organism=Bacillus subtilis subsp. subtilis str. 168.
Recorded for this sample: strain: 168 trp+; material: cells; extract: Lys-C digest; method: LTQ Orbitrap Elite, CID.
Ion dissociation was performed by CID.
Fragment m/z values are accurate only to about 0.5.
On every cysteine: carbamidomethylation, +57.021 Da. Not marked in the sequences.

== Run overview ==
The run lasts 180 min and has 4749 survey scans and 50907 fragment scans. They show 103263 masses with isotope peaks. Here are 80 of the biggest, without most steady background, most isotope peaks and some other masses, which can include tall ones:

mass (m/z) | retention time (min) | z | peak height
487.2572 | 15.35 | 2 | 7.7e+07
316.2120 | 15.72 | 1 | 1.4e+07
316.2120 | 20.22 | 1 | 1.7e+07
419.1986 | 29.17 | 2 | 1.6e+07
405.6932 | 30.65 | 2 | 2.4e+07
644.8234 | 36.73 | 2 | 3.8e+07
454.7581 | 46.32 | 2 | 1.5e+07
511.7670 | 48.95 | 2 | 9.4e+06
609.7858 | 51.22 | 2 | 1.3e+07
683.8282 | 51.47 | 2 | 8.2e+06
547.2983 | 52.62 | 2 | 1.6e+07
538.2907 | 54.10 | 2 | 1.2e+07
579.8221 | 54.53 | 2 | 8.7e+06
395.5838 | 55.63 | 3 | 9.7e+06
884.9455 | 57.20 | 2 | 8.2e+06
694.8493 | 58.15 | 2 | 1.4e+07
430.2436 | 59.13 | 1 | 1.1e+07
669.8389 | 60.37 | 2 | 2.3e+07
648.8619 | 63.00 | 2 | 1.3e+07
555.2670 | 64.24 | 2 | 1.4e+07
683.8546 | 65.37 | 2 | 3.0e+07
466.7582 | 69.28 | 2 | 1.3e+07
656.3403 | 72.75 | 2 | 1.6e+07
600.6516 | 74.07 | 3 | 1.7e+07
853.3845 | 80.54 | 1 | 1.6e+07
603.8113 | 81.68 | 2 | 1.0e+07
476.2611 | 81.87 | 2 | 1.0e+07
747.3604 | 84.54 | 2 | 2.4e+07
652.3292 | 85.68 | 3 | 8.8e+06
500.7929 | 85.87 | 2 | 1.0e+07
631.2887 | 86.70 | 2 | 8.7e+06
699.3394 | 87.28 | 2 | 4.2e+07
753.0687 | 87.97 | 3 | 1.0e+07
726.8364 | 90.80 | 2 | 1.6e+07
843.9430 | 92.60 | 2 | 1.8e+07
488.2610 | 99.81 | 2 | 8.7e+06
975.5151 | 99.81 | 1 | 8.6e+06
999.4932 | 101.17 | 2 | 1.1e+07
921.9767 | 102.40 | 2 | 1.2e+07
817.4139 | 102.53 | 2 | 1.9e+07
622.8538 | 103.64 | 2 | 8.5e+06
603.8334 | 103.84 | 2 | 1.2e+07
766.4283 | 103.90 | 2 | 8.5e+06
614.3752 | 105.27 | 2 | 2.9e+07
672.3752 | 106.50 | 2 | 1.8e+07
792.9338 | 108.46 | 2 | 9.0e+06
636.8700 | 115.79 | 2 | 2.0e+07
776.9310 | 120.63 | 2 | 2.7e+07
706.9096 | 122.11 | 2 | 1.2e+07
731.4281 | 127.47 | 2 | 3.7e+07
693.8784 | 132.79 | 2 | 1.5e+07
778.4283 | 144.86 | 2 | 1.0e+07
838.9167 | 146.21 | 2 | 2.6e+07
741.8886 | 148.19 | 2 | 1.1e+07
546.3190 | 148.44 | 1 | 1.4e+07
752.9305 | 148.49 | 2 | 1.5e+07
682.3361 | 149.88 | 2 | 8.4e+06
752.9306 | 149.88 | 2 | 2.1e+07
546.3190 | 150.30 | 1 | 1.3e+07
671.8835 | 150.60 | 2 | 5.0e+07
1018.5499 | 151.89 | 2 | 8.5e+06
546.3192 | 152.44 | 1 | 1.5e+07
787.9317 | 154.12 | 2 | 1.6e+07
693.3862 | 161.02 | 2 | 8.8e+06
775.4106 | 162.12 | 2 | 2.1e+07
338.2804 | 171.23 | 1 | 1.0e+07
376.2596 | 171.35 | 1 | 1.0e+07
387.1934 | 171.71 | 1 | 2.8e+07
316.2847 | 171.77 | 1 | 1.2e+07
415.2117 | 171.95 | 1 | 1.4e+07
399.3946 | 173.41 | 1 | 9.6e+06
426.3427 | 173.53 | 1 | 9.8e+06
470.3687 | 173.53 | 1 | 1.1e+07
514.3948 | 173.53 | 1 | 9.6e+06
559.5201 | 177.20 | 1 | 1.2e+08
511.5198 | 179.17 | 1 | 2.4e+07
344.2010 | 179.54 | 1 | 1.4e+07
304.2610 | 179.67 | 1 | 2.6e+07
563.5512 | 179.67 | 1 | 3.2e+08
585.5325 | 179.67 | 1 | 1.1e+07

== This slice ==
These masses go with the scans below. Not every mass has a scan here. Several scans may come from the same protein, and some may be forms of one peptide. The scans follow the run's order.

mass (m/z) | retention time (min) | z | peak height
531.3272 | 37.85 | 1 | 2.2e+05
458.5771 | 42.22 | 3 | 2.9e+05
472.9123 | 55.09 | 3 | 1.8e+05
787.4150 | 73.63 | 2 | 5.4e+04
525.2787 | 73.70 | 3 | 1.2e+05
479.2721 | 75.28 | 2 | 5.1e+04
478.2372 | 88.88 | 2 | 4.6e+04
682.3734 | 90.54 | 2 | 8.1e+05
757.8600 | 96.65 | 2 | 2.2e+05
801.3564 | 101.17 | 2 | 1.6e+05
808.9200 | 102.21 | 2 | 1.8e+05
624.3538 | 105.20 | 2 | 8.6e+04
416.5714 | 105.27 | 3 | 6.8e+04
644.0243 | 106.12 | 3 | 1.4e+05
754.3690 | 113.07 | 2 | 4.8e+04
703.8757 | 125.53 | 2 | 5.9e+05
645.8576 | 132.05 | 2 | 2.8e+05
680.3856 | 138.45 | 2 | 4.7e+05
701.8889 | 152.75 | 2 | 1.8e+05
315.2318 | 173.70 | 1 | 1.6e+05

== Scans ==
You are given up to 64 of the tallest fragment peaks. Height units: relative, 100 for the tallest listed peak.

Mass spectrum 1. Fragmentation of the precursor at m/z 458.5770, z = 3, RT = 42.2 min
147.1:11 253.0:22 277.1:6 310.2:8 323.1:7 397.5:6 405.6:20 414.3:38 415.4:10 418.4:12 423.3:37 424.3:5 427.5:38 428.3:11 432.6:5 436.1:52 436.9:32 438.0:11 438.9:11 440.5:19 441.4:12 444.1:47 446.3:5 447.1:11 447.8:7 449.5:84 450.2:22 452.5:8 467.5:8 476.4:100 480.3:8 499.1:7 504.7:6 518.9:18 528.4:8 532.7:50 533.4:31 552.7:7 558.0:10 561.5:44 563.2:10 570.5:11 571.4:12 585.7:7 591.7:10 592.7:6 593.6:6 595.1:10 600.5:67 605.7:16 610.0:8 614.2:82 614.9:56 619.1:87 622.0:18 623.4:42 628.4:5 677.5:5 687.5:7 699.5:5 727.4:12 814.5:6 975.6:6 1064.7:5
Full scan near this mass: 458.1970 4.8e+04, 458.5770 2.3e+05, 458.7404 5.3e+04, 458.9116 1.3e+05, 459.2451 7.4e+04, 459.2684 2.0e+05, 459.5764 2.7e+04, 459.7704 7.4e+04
Rank 1: HDNITVRDLYK
How sure: 0.99
Matched peaks:
147.1 11 y1
253.0 22 b2
277.1 6 none
310.2 8 y2
323.1 7 none
397.5 6 y6^2
405.6 20 none
414.3 38 none
415.4 10 none
418.4 12 none
423.3 37 y3
424.3 5 y3 M+1
427.5 38 none
428.3 11 none
432.6 5 none
436.1 52 none
436.9 32 none
438.0 11 none
438.9 11 y7-18^2
440.5 19 none
441.4 12 none
444.1 47 none
446.3 5 none
447.1 11 none
447.8 7 y7^2
449.5 84 none
450.2 22 none
452.5 8 none
467.5 8 none
476.4 100 b8^2
480.3 8 b4
499.1 7 none
504.7 6 none
518.9 18 none
528.4 8 none
532.7 50 b9^2
533.4 31 none
552.7 7 none
558.0 10 none
561.5 44 y9^2
563.2 10 b5-18
570.5 11 none
571.4 12 none
585.7 7 none
591.7 10 none
592.7 6 none
593.6 6 none
595.1 10 none
600.5 67 none
605.7 16 none
610.0 8 y10-18^2
614.2 82 b10^2
614.9 56 none
619.1 87 y10^2
622.0 18 none
623.4 42 none
628.4 5 none
677.5 5 none
687.5 7 none
699.5 5 none
727.4 12 none
814.5 6 none
975.6 6 none
1064.7 5 b9

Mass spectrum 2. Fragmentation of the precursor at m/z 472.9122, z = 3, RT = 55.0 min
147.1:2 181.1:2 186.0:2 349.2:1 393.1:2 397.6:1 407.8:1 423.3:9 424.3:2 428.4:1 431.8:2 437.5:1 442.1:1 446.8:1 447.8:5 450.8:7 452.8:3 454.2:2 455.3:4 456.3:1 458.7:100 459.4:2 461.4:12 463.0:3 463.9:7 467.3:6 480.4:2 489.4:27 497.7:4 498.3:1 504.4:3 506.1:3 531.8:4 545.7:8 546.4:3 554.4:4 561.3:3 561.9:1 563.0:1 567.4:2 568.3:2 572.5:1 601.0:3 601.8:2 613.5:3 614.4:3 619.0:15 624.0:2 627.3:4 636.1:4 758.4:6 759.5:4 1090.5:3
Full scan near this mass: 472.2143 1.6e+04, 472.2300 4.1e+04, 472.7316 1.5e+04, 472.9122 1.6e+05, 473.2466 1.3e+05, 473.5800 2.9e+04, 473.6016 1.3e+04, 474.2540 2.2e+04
Relative to scan 1, this peptide measures about 43.01 Da heavier. The peaks in common include scan 1's y3, y7^2, y9^2 and y10^2. Shifted by that mass, divided by the ion's charge: scan 1's b8^2 to 497.7, b9^2 to 554.4, b10^2 to 636.1.
Rank 1: (+43.01)-HDNITVRDLYK
How sure: 0.90
Matched peaks:
147.1 2 none
181.1 2 b1
186.0 2 none
349.2 1 none
393.1 2 b3-17
397.6 1 none
407.8 1 none
423.3 9 y3
424.3 2 y3 M+1
428.4 1 none
431.8 2 none
437.5 1 none
442.1 1 none
446.8 1 none
447.8 5 y7^2
450.8 7 none
452.8 3 none
454.2 2 none
455.3 4 none
456.3 1 none
458.7 100 none
459.4 2 none
461.4 12 none
463.0 3 none
463.9 7 none
467.3 6 none
480.4 2 none
489.4 27 none
497.7 4 b8^2
498.3 1 none
504.4 3 y8^2
506.1 3 none
531.8 4 none
545.7 8 b9-17^2 or b9-18^2
546.4 3 none
554.4 4 b9^2
561.3 3 y9^2
561.9 1 none
563.0 1 none
567.4 2 none
568.3 2 none
572.5 1 none
601.0 3 none
601.8 2 none
613.5 3 none
614.4 3 none
619.0 15 y10^2
624.0 2 none
627.3 4 none
636.1 4 b10^2
758.4 6 none
759.5 4 none
1090.5 3 b9-17

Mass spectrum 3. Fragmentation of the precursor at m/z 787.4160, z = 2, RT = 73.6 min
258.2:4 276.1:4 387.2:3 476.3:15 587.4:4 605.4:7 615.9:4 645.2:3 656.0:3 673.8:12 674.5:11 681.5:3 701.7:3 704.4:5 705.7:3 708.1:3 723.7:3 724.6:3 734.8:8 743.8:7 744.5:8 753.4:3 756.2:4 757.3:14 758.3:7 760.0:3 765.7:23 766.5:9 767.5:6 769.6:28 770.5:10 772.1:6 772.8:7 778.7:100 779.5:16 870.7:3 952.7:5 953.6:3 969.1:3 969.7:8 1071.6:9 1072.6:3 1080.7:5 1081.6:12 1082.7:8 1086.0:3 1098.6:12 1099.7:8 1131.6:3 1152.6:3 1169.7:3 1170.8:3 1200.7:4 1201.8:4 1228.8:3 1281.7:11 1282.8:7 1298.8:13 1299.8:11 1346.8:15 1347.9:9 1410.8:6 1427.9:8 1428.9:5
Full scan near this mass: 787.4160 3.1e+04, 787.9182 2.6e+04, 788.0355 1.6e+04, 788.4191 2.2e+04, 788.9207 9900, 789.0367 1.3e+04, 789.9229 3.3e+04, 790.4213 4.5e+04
Rank 1: QVPFRELVEAEEK
How sure: 0.99
Matched peaks:
258.2 4 y2-18
276.1 4 y2
387.2 3 y3-18
476.3 15 y4
587.4 4 y5-18
605.4 7 y5
615.9 4 none
645.2 3 none
656.0 3 none
673.8 12 y11^2
674.5 11 none
681.5 3 none
701.7 3 none
704.4 5 y6
705.7 3 none
708.1 3 none
723.7 3 none
724.6 3 none
734.8 8 none
743.8 7 none
744.5 8 none
753.4 3 none
756.2 4 none
757.3 14 none
758.3 7 none
760.0 3 none
765.7 23 none
766.5 9 none
767.5 6 none
769.6 28 none
770.5 10 none
772.1 6 none
772.8 7 none
778.7 100 parent-18^2
779.5 16 none
870.7 3 b7
952.7 5 b8-17
953.6 3 b8-17 M+1
969.1 3 none
969.7 8 b8
1071.6 9 none
1072.6 3 none
1080.7 5 b9-18
1081.6 12 b9-17
1082.7 8 b9-17 M+1
1086.0 3 none
1098.6 12 b9
1099.7 8 b9 M+1
1131.6 3 none
1152.6 3 b10-17
1169.7 3 b10
1170.8 3 none
1200.7 4 none
1201.8 4 none
1228.8 3 none
1281.7 11 b11-17
1282.8 7 b11-17 M+1
1298.8 13 b11
1299.8 11 b11 M+1
1346.8 15 y11
1347.9 9 y11 M+1
1410.8 6 b12-17
1427.9 8 none
1428.9 5 none

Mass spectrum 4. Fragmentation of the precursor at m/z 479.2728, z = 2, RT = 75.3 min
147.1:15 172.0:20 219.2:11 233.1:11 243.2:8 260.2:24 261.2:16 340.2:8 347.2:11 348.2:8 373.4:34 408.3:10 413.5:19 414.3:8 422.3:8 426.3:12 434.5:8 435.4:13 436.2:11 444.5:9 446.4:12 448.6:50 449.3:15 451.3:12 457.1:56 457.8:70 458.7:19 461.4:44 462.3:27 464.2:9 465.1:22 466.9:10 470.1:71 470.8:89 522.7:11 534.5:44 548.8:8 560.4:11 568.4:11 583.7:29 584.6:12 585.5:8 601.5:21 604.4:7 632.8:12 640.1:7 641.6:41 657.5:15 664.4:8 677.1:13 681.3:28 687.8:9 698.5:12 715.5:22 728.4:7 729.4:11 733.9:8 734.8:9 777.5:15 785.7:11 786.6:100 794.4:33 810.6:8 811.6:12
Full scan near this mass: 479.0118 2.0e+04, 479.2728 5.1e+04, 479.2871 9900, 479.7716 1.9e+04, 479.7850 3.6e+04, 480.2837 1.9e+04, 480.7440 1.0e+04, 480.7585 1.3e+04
Rank 1: (+43.01)-QANDILLK
How sure: 0.85
Matched peaks:
147.1 15 y1
172.0 20 b1
219.2 11 none
233.1 11 none
243.2 8 b2
260.2 24 y2
261.2 16 none
340.2 8 b3-17
347.2 11 none
348.2 8 none
373.4 34 y3
408.3 10 none
413.5 19 none
414.3 8 none
422.3 8 none
426.3 12 none
434.5 8 none
435.4 13 none
436.2 11 none
444.5 9 none
446.4 12 none
448.6 50 none
449.3 15 none
451.3 12 none
457.1 56 none
457.8 70 none
458.7 19 none
461.4 44 none
462.3 27 none
464.2 9 none
465.1 22 none
466.9 10 none
470.1 71 parent-18^2
470.8 89 none
522.7 11 none
534.5 44 none
548.8 8 none
560.4 11 none
568.4 11 b5-17
583.7 29 none
584.6 12 none
585.5 8 none
601.5 21 y5
604.4 7 none
632.8 12 none
640.1 7 none
641.6 41 none
657.5 15 none
664.4 8 none
677.1 13 none
681.3 28 none
687.8 9 none
698.5 12 b6 or y6-17
715.5 22 y6
728.4 7 none
729.4 11 none
733.9 8 none
734.8 9 none
777.5 15 none
785.7 11 none
786.6 100 y7
794.4 33 none
810.6 8 none
811.6 12 b7

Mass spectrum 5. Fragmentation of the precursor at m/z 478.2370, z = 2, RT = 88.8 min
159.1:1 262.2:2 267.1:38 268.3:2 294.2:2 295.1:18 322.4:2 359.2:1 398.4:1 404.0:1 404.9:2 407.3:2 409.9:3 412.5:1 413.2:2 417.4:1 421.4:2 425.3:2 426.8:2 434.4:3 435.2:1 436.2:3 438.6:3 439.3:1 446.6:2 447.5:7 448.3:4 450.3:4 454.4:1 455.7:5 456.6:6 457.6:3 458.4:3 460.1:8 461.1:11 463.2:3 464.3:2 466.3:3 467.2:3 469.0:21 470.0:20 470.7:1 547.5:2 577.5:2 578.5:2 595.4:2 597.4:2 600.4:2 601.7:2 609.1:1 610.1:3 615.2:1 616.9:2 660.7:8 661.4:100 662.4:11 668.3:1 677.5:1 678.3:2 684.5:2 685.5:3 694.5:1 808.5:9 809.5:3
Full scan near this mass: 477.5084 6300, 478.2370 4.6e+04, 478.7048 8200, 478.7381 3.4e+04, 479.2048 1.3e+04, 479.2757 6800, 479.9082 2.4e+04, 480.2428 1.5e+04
Rank 1: FFWNVDK
How sure: 0.95
Matched peaks:
159.1 1 none
262.2 2 y2
267.1 38 a2
268.3 2 none
294.2 2 none
295.1 18 b2
322.4 2 none
359.2 1 none
398.4 1 none
404.0 1 none
404.9 2 y6^2
407.3 2 none
409.9 3 none
412.5 1 none
413.2 2 none
417.4 1 none
421.4 2 none
425.3 2 none
426.8 2 none
434.4 3 none
435.2 1 none
436.2 3 none
438.6 3 none
439.3 1 none
446.6 2 none
447.5 7 none
448.3 4 none
450.3 4 none
454.4 1 none
455.7 5 none
456.6 6 none
457.6 3 none
458.4 3 y4-17
460.1 8 none
461.1 11 none
463.2 3 b3-18
464.3 2 none
466.3 3 none
467.2 3 none
469.0 21 parent-18^2
470.0 20 none
470.7 1 none
547.5 2 none
577.5 2 none
578.5 2 none
595.4 2 none
597.4 2 none
600.4 2 none
601.7 2 none
609.1 1 none
610.1 3 none
615.2 1 none
616.9 2 none
660.7 8 none
661.4 100 y5
662.4 11 y5 M+1
668.3 1 none
677.5 1 none
678.3 2 none
684.5 2 none
685.5 3 none
694.5 1 none
808.5 9 y6
809.5 3 none

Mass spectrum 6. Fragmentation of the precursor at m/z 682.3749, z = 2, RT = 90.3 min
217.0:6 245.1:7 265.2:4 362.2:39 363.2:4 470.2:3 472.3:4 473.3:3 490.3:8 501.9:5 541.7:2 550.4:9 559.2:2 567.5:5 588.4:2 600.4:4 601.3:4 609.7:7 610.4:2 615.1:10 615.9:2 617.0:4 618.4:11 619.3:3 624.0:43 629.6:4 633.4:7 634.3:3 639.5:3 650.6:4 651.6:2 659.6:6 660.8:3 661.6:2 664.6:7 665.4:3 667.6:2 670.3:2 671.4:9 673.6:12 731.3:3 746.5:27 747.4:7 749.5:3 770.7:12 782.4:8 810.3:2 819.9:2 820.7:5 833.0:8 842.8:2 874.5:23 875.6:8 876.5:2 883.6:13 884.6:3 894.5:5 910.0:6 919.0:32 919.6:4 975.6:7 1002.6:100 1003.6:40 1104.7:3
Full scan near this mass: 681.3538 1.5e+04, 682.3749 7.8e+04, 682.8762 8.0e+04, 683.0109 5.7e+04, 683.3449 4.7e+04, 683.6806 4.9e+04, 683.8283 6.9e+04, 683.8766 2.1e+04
Rank 1: RLAEYIQQPFV
How sure: 0.99
Matched peaks:
217.0 6 none
245.1 7 none
265.2 4 y2
362.2 39 y3
363.2 4 y3 M+1
470.2 3 b4
472.3 4 y4-18
473.3 3 none
490.3 8 y4
501.9 5 none
541.7 2 none
550.4 9 b9^2
559.2 2 none
567.5 5 none
588.4 2 none
600.4 4 none
601.3 4 none
609.7 7 none
610.4 2 none
615.1 10 none
615.9 2 none
617.0 4 none
618.4 11 y5
619.3 3 y5 M+1
624.0 43 b10^2
629.6 4 none
633.4 7 b5
634.3 3 b5 M+1
639.5 3 none
650.6 4 none
651.6 2 none
659.6 6 none
660.8 3 none
661.6 2 none
664.6 7 none
665.4 3 none
667.6 2 none
670.3 2 none
671.4 9 none
673.6 12 parent-18^2
731.3 3 none
746.5 27 b6
747.4 7 b6 M+1
749.5 3 none
770.7 12 none
782.4 8 none
810.3 2 none
819.9 2 none
820.7 5 none
833.0 8 none
842.8 2 none
874.5 23 b7
875.6 8 b7 M+1
876.5 2 none
883.6 13 none
884.6 3 none
894.5 5 y7
910.0 6 none
919.0 32 none
919.6 4 none
975.6 7 none
1002.6 100 b8
1003.6 40 b8 M+1
1104.7 3 none

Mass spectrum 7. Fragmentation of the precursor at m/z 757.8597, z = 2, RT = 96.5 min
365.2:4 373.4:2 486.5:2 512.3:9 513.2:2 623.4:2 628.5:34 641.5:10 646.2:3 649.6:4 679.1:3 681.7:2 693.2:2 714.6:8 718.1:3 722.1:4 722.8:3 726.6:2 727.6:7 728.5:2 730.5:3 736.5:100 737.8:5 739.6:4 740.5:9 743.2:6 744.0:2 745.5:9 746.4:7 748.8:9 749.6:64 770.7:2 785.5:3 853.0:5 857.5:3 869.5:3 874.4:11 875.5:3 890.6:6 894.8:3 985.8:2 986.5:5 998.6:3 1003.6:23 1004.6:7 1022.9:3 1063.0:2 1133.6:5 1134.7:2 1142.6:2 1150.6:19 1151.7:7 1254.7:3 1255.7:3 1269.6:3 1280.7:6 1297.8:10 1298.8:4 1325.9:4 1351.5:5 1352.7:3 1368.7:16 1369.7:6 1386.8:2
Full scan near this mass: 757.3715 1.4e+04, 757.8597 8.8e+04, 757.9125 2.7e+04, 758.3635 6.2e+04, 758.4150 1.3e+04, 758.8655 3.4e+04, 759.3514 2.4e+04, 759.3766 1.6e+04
Rank 1: (+43.01)-SETREVEEFFAK
How sure: 0.85
Matched peaks:
365.2 4 y3
373.4 2 none
486.5 2 none
512.3 9 y4
513.2 2 y4 M+1
623.4 2 y5-18
628.5 34 y10^2 or b5-18
641.5 10 y5
646.2 3 none
649.6 4 none
679.1 3 none
681.7 2 none
693.2 2 none
714.6 8 none
718.1 3 none
722.1 4 none
722.8 3 none
726.6 2 none
727.6 7 none
728.5 2 none
730.5 3 none
736.5 100 none
737.8 5 none
739.6 4 none
740.5 9 none
743.2 6 none
744.0 2 none
745.5 9 b6
746.4 7 none
748.8 9 parent-18^2
749.6 64 none
770.7 2 none
785.5 3 none
853.0 5 none
857.5 3 b7-17
869.5 3 y7
874.4 11 b7
875.5 3 b7 M+1
890.6 6 none
894.8 3 none
985.8 2 none
986.5 5 b8-17
998.6 3 y8
1003.6 23 b8
1004.6 7 b8 M+1
1022.9 3 none
1063.0 2 none
1133.6 5 b9-17
1134.7 2 b9-17 M+1
1142.6 2 none
1150.6 19 b9
1151.7 7 b9 M+1
1254.7 3 none
1255.7 3 none
1269.6 3 none
1280.7 6 b10-17
1297.8 10 b10
1298.8 4 b10 M+1
1325.9 4 none
1351.5 5 none
1352.7 3 none
1368.7 16 b11
1369.7 6 b11 M+1
1386.8 2 none

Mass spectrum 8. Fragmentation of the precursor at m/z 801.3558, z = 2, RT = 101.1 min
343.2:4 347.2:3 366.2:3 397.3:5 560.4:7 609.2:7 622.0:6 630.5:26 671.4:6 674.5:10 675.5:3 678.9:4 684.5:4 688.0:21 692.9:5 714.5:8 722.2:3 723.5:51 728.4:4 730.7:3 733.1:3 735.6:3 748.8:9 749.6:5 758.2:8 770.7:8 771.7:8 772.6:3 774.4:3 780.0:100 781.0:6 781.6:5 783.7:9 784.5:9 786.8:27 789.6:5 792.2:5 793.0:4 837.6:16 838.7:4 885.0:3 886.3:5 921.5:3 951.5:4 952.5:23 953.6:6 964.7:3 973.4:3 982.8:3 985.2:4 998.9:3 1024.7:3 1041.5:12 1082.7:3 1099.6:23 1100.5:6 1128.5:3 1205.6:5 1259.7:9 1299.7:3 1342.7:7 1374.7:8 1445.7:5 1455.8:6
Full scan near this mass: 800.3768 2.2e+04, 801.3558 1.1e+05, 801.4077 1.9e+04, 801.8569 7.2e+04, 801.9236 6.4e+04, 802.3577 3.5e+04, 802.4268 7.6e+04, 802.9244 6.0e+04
Rank 1: (+43.01)-IADCFDYNYHLK
How sure: 0.85
Matched peaks:
343.2 4 b3
347.2 3 none
366.2 3 none
397.3 5 y3
560.4 7 y4
609.2 7 none
622.0 6 none
630.5 26 y9^2
671.4 6 none
674.5 10 y5
675.5 3 y5 M+1
678.9 4 none
684.5 4 none
688.0 21 y10^2
692.9 5 none
714.5 8 y11-18^2
722.2 3 none
723.5 51 y11^2
728.4 4 none
730.7 3 none
733.1 3 none
735.6 3 none
748.8 9 none
749.6 5 none
758.2 8 none
770.7 8 none
771.7 8 none
772.6 3 none
774.4 3 none
780.0 100 none
781.0 6 none
781.6 5 none
783.7 9 none
784.5 9 none
786.8 27 none
789.6 5 none
792.2 5 none
793.0 4 none
837.6 16 y6
838.7 4 y6 M+1
885.0 3 none
886.3 5 none
921.5 3 none
951.5 4 none
952.5 23 y7
953.6 6 y7 M+1
964.7 3 none
973.4 3 none
982.8 3 none
985.2 4 none
998.9 3 none
1024.7 3 none
1041.5 12 none
1082.7 3 none
1099.6 23 y8
1100.5 6 y8 M+1
1128.5 3 none
1205.6 5 b9
1259.7 9 y9
1299.7 3 none
1342.7 7 b10
1374.7 8 y10
1445.7 5 y11
1455.8 6 none

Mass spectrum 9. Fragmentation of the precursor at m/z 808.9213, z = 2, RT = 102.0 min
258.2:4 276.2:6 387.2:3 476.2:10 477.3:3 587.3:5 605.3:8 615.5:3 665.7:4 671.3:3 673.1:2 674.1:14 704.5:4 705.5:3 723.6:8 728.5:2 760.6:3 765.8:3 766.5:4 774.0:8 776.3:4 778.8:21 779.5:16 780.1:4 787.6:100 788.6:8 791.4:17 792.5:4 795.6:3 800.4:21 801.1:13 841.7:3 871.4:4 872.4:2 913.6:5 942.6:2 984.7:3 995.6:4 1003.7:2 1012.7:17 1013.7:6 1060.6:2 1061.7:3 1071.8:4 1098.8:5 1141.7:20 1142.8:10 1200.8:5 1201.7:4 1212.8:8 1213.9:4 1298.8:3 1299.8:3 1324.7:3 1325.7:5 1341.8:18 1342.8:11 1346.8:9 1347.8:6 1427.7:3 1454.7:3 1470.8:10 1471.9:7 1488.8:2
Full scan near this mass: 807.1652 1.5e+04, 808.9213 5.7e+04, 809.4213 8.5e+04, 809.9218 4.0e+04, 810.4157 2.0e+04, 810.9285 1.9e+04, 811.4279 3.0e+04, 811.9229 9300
Relative to scan 3, the neutral mass is about 43.01 Da heavier. Shared peaks include that scan's y2, y4, y5, y6, y11 and y11^2. Moved by the same mass: scan 3's b7 to 913.6, b8 to 1012.7, b9 to 1141.7, b10 to 1212.8, b11 to 1341.8.
Rank 1: (+43.01)-QVPFRELVEAEEK
How sure: 0.90
Matched peaks:
258.2 4 y2-18
276.2 6 y2
387.2 3 y3-18
476.2 10 y4
477.3 3 y4 M+1
587.3 5 y5-18
605.3 8 y5
615.5 3 none
665.7 4 none
671.3 3 none
673.1 2 none
674.1 14 y11^2
704.5 4 y6
705.5 3 y6 M+1
723.6 8 y12^2
728.5 2 none
760.6 3 none
765.8 3 none
766.5 4 none
774.0 8 none
776.3 4 none
778.8 21 none
779.5 16 none
780.1 4 none
787.6 100 none
788.6 8 none
791.4 17 none
792.5 4 none
795.6 3 none
800.4 21 none
801.1 13 none
841.7 3 none
871.4 4 none
872.4 2 none
913.6 5 b7
942.6 2 none
984.7 3 a8
995.6 4 b8-17
1003.7 2 none
1012.7 17 b8
1013.7 6 b8 M+1
1060.6 2 none
1061.7 3 none
1071.8 4 none
1098.8 5 none
1141.7 20 b9
1142.8 10 b9 M+1
1200.8 5 none
1201.7 4 none
1212.8 8 b10
1213.9 4 b10 M+1
1298.8 3 none
1299.8 3 none
1324.7 3 b11-17
1325.7 5 none
1341.8 18 b11
1342.8 11 b11 M+1
1346.8 9 y11
1347.8 6 y11 M+1
1427.7 3 y12-18
1454.7 3 none
1470.8 10 b12
1471.9 7 b12 M+1
1488.8 2 none

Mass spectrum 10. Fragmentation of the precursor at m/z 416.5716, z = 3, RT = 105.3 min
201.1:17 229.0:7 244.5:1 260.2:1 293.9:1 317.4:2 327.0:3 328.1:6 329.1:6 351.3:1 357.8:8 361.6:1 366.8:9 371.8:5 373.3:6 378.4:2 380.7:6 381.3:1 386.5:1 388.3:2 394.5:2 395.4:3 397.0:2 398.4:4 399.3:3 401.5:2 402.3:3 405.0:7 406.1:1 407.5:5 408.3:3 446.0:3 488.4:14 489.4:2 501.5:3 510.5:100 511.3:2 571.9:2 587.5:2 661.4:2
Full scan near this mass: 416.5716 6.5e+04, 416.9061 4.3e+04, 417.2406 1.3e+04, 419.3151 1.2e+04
Rank 1: DLERFVDIIK
How sure: 0.99
Matched peaks:
201.1 17 a2
229.0 7 b2
244.5 1 none
260.2 1 none
293.9 1 none
317.4 2 none
327.0 3 none
328.1 6 none
329.1 6 none
351.3 1 none
357.8 8 none
361.6 1 none
366.8 9 none
371.8 5 none
373.3 6 y3
378.4 2 none
380.7 6 b6^2
381.3 1 none
386.5 1 none
388.3 2 none
394.5 2 none
395.4 3 none
397.0 2 none
398.4 4 none
399.3 3 none
401.5 2 none
402.3 3 none
405.0 7 none
406.1 1 none
407.5 5 none
408.3 3 none
446.0 3 y7^2
488.4 14 y4
489.4 2 y4 M+1
501.5 3 none
510.5 100 y8^2
511.3 2 none
571.9 2 none
587.5 2 none
661.4 2 b5

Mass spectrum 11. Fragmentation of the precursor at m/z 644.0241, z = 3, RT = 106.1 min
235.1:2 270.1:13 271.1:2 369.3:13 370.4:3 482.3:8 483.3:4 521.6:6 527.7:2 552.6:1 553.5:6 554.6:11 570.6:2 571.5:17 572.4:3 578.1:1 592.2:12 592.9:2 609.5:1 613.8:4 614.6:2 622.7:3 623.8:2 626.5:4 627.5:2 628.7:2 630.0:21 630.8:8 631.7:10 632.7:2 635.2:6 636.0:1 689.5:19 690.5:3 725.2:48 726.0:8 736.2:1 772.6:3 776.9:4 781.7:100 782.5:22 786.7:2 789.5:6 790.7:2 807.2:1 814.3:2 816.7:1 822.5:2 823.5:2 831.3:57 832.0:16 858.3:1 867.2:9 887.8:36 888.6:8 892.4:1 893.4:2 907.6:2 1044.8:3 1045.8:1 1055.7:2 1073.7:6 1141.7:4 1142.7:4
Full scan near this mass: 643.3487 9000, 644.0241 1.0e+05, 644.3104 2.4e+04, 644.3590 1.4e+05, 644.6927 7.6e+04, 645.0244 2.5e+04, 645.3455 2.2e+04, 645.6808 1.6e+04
Rank 1: (+43.01)-ILVLAVHPHMETSVVNK
How sure: 0.85
Matched peaks:
235.1 2 none
270.1 13 b2
271.1 2 none
369.3 13 b3
370.4 3 b3 M+1
482.3 8 b4
483.3 4 none
521.6 6 none
527.7 2 none
552.6 1 none
553.5 6 b5
554.6 11 y15^3
570.6 2 none
571.5 17 y10^2
572.4 3 none
578.1 1 none
592.2 12 y16^3
592.9 2 none
609.5 1 none
613.8 4 none
614.6 2 none
622.7 3 none
623.8 2 none
626.5 4 none
627.5 2 none
628.7 2 none
630.0 21 none
630.8 8 none
631.7 10 y11-17^2
632.7 2 none
635.2 6 none
636.0 1 none
689.5 19 y12^2
690.5 3 none
725.2 48 y13^2
726.0 8 none
736.2 1 none
772.6 3 none
776.9 4 b14-18^2
781.7 100 y14^2
782.5 22 none
786.7 2 none
789.5 6 b7
790.7 2 none
807.2 1 none
814.3 2 none
816.7 1 none
822.5 2 none
823.5 2 none
831.3 57 y15^2
832.0 16 none
858.3 1 none
867.2 9 none
887.8 36 y16^2
888.6 8 none
892.4 1 none
893.4 2 none
907.6 2 none
1044.8 3 none
1045.8 1 none
1055.7 2 none
1073.7 6 none
1141.7 4 y10
1142.7 4 y10 M+1

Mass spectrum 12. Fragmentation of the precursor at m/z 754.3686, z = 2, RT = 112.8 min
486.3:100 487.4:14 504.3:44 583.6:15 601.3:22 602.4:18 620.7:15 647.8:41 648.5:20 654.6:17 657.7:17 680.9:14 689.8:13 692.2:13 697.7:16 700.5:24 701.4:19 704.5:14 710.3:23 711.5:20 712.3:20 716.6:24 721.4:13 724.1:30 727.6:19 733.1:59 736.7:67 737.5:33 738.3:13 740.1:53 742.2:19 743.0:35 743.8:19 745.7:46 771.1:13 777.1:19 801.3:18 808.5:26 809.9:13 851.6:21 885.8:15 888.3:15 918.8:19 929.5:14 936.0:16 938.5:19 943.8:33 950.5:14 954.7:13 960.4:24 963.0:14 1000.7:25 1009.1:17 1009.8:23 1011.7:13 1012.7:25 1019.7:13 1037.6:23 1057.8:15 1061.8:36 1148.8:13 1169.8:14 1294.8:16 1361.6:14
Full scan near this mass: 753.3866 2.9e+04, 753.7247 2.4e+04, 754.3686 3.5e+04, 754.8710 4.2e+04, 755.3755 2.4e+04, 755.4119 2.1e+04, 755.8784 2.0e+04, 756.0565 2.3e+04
Rank 1: no peptide assigned

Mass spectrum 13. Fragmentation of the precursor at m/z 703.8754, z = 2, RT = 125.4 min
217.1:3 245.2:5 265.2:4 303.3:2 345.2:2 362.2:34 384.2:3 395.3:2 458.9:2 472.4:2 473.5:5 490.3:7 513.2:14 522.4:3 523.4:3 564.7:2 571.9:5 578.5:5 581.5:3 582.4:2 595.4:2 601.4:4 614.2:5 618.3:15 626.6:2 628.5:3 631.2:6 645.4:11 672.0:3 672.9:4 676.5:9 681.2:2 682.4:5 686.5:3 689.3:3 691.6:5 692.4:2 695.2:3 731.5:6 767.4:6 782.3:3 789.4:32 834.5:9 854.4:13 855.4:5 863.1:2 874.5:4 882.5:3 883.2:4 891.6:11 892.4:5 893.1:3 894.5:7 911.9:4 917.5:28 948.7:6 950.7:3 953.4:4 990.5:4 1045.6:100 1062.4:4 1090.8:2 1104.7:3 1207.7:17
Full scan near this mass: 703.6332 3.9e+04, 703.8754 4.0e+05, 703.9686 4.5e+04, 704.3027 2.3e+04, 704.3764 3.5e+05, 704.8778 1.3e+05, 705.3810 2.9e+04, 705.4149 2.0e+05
Against scan 6, the neutral mass is about 43.00 Da heavier. Shared peaks include scan 6's y2, y3, y4, y5 and y7. Shifted by that mass: scan 6's b4 to 513.2, b5 to 676.5, b6 to 789.4, b7 to 917.5, b8 to 1045.6.
Rank 1: (+43.01)-RLAEYIQQPFV
How sure: 0.80
Matched peaks:
217.1 3 none
245.2 5 none
265.2 4 y2
303.3 2 none
345.2 2 none
362.2 34 y3
384.2 3 b3
395.3 2 none
458.9 2 none
472.4 2 y4-18
473.5 5 none
490.3 7 y4
513.2 14 b4
522.4 3 none
523.4 3 none
564.7 2 none
571.9 5 none
578.5 5 none
581.5 3 none
582.4 2 none
595.4 2 none
601.4 4 y5-17
614.2 5 none
618.3 15 y5
626.6 2 none
628.5 3 none
631.2 6 none
645.4 11 b10^2
672.0 3 none
672.9 4 none
676.5 9 b5
681.2 2 none
682.4 5 none
686.5 3 none
689.3 3 none
691.6 5 none
692.4 2 none
695.2 3 none
731.5 6 y6
767.4 6 none
782.3 3 none
789.4 32 b6
834.5 9 none
854.4 13 none
855.4 5 none
863.1 2 none
874.5 4 none
882.5 3 none
883.2 4 none
891.6 11 none
892.4 5 none
893.1 3 none
894.5 7 y7
911.9 4 none
917.5 28 b7
948.7 6 none
950.7 3 none
953.4 4 none
990.5 4 none
1045.6 100 b8
1062.4 4 none
1090.8 2 none
1104.7 3 none
1207.7 17 y10

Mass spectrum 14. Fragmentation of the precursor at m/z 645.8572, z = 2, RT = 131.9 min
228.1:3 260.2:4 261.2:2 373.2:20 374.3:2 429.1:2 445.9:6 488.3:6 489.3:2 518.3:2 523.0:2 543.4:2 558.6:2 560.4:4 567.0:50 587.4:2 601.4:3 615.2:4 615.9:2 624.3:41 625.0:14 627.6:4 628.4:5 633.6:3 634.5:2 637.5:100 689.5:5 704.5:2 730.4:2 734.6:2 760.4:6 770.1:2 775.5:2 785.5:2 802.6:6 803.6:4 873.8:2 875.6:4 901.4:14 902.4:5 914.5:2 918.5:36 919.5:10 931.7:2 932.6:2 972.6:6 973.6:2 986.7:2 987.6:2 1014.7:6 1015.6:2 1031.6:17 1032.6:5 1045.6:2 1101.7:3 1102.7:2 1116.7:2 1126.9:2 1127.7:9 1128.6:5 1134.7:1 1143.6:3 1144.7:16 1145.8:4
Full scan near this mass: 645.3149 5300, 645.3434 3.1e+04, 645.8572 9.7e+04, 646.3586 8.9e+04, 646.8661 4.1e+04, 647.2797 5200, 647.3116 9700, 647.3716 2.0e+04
Against scan 10, this peptide measures about 43.01 Da heavier. The peaks in common include scan 10's y4 and y7^2. Moved by the same mass: that scan's b5 to 704.5.
Rank 1: (+43.01)-DLERFVDIIK
How sure: 0.85
Matched peaks:
228.1 3 none
260.2 4 y2
261.2 2 none
373.2 20 y3 or a3
374.3 2 none
429.1 2 none
445.9 6 y7^2
488.3 6 y4
489.3 2 y4 M+1
518.3 2 none
523.0 2 none
543.4 2 none
558.6 2 none
560.4 4 none
567.0 50 y9^2
587.4 2 none
601.4 3 none
615.2 4 none
615.9 2 none
624.3 41 none
625.0 14 none
627.6 4 none
628.4 5 none
633.6 3 none
634.5 2 none
637.5 100 none
689.5 5 none
704.5 2 b5
730.4 2 none
734.6 2 none
760.4 6 none
770.1 2 none
775.5 2 a6
785.5 2 none
802.6 6 none
803.6 4 none
873.8 2 none
875.6 4 none
901.4 14 b7-17
902.4 5 b7-17 M+1
914.5 2 none
918.5 36 b7
919.5 10 b7 M+1
931.7 2 none
932.6 2 none
972.6 6 none
973.6 2 none
986.7 2 none
987.6 2 none
1014.7 6 b8-17
1015.6 2 b8-17 M+1
1031.6 17 b8
1032.6 5 b8 M+1
1045.6 2 none
1101.7 3 none
1102.7 2 none
1116.7 2 none
1126.9 2 none
1127.7 9 b9-17
1128.6 5 b9-17 M+1
1134.7 1 none
1143.6 3 none
1144.7 16 b9
1145.8 4 b9 M+1

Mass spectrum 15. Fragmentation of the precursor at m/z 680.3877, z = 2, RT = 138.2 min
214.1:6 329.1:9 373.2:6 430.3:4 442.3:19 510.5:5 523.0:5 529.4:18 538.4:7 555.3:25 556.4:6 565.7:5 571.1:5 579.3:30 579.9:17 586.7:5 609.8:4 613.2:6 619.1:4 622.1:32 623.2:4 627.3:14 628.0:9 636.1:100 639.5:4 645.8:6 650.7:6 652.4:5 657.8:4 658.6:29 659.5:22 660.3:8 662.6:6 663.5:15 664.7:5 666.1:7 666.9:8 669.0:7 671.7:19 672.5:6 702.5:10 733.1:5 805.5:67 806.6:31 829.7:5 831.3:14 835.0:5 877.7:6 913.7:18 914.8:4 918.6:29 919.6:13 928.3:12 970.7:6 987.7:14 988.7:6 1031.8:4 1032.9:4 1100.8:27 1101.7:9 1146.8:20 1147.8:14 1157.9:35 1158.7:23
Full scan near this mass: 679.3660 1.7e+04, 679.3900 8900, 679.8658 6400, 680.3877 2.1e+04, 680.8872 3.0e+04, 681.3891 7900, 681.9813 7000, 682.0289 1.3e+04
Rank 1: NVDLIFERLGLA
How sure: 0.99
Matched peaks:
214.1 6 b2
329.1 9 b3
373.2 6 y4
430.3 4 none
442.3 19 b4
510.5 5 none
523.0 5 none
529.4 18 y5
538.4 7 b5-17
555.3 25 b5
556.4 6 b5 M+1
565.7 5 none
571.1 5 none
579.3 30 none
579.9 17 none
586.7 5 none
609.8 4 none
613.2 6 none
619.1 4 none
622.1 32 none
623.2 4 none
627.3 14 none
628.0 9 none
636.1 100 b11^2
639.5 4 none
645.8 6 none
650.7 6 none
652.4 5 none
657.8 4 none
658.6 29 y6
659.5 22 none
660.3 8 none
662.6 6 none
663.5 15 none
664.7 5 none
666.1 7 none
666.9 8 none
669.0 7 none
671.7 19 parent-18^2
672.5 6 none
702.5 10 b6
733.1 5 none
805.5 67 y7
806.6 31 y7 M+1
829.7 5 none
831.3 14 b7
835.0 5 none
877.7 6 none
913.7 18 none
914.8 4 none
918.6 29 y8
919.6 13 y8 M+1
928.3 12 none
970.7 6 b8-17
987.7 14 b8
988.7 6 b8 M+1
1031.8 4 y9
1032.9 4 none
1100.8 27 b9
1101.7 9 b9 M+1
1146.8 20 y10
1147.8 14 y10 M+1
1157.9 35 b10
1158.7 23 b10 M+1

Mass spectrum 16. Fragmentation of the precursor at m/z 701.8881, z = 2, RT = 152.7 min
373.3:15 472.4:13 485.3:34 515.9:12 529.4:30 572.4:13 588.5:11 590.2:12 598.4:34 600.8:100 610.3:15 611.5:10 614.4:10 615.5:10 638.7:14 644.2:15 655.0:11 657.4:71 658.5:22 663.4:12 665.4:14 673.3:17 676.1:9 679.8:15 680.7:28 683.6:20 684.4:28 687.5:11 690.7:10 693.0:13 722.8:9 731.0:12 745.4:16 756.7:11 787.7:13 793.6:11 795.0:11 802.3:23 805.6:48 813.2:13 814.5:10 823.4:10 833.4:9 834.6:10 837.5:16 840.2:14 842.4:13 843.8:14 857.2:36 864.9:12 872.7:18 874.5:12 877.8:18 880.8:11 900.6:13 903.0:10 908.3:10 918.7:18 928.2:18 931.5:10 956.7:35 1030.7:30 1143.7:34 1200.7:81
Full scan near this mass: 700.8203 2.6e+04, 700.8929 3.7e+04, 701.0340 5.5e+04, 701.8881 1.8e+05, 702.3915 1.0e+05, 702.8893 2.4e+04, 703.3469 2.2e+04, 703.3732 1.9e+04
Relative to scan 15, this peptide measures about 43.00 Da heavier. Shared peaks include that scan's y4, y5, y6, y7 and y8. Shifted by that mass: scan 15's b4 to 485.3, b5 to 598.4, b6 to 745.4, b7 to 874.5, b8 to 1030.7.
Rank 1: (+43.01)-NVDLIFERLGLA
How sure: 0.90
Matched peaks:
373.3 15 y4
472.4 13 none
485.3 34 b4
515.9 12 none
529.4 30 y5
572.4 13 none
588.5 11 none
590.2 12 none
598.4 34 b5
600.8 100 b10^2
610.3 15 none
611.5 10 none
614.4 10 none
615.5 10 none
638.7 14 none
644.2 15 none
655.0 11 none
657.4 71 b11^2
658.5 22 y6
663.4 12 none
665.4 14 none
673.3 17 none
676.1 9 none
679.8 15 none
680.7 28 none
683.6 20 none
684.4 28 none
687.5 11 none
690.7 10 none
693.0 13 parent-18^2
722.8 9 none
731.0 12 none
745.4 16 b6
756.7 11 none
787.7 13 none
793.6 11 none
795.0 11 none
802.3 23 none
805.6 48 y7
813.2 13 none
814.5 10 none
823.4 10 none
833.4 9 none
834.6 10 none
837.5 16 none
840.2 14 none
842.4 13 none
843.8 14 none
857.2 36 none
864.9 12 none
872.7 18 none
874.5 12 b7
877.8 18 none
880.8 11 none
900.6 13 none
903.0 10 none
908.3 10 none
918.7 18 y8
928.2 18 none
931.5 10 none
956.7 35 none
1030.7 30 b8
1143.7 34 b9
1200.7 81 b10

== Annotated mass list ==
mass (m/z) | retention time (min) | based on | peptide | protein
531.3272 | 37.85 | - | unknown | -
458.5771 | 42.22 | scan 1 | HDNITVRDLYK | ywrO
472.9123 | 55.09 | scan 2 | (+43.01)-HDNITVRDLYK | ywrO
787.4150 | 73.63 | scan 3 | QVPFRELVEAEEK | purB
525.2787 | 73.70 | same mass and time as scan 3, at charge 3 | QVPFRELVEAEEK | purB
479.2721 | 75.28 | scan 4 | (+43.01)-QANDILLK | purB
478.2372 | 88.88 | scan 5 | FFWNVDK | yqbC
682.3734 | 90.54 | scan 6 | RLAEYIQQPFV | ywrO
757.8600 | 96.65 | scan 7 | (+43.01)-SETREVEEFFAK | purB
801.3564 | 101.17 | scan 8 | (+43.01)-IADCFDYNYHLK | purB
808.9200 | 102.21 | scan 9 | (+43.01)-QVPFRELVEAEEK | purB
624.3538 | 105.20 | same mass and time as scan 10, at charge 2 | DLERFVDIIK | purB
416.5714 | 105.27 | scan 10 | DLERFVDIIK | purB
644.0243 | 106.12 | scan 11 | (+43.01)-ILVLAVHPHMETSVVNK | ywrO
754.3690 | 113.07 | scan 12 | unknown | -
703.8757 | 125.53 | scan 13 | (+43.01)-RLAEYIQQPFV (uncertain) | ywrO, if the peptide is right
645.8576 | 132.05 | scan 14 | (+43.01)-DLERFVDIIK | purB
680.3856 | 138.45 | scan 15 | NVDLIFERLGLA | purB
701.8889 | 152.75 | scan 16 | (+43.01)-NVDLIFERLGLA | purB
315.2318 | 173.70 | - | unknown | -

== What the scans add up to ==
- Scans 1, 2, 6 and 11: 3 peptides of General stress protein 14 (ywrO, P80871). These scans cover residues 3-19, 28-38 and 165-175 of its 175 residues. Scan 13 may belong here too.
- Scans 3, 4, 7, 8, 9, 10, 14, 15 and 16: 6 peptides of Adenylosuccinate lyase (purB, P12047). These scans cover residues 108-125, 246-257, 386-398 and 408-431 of its 431 residues.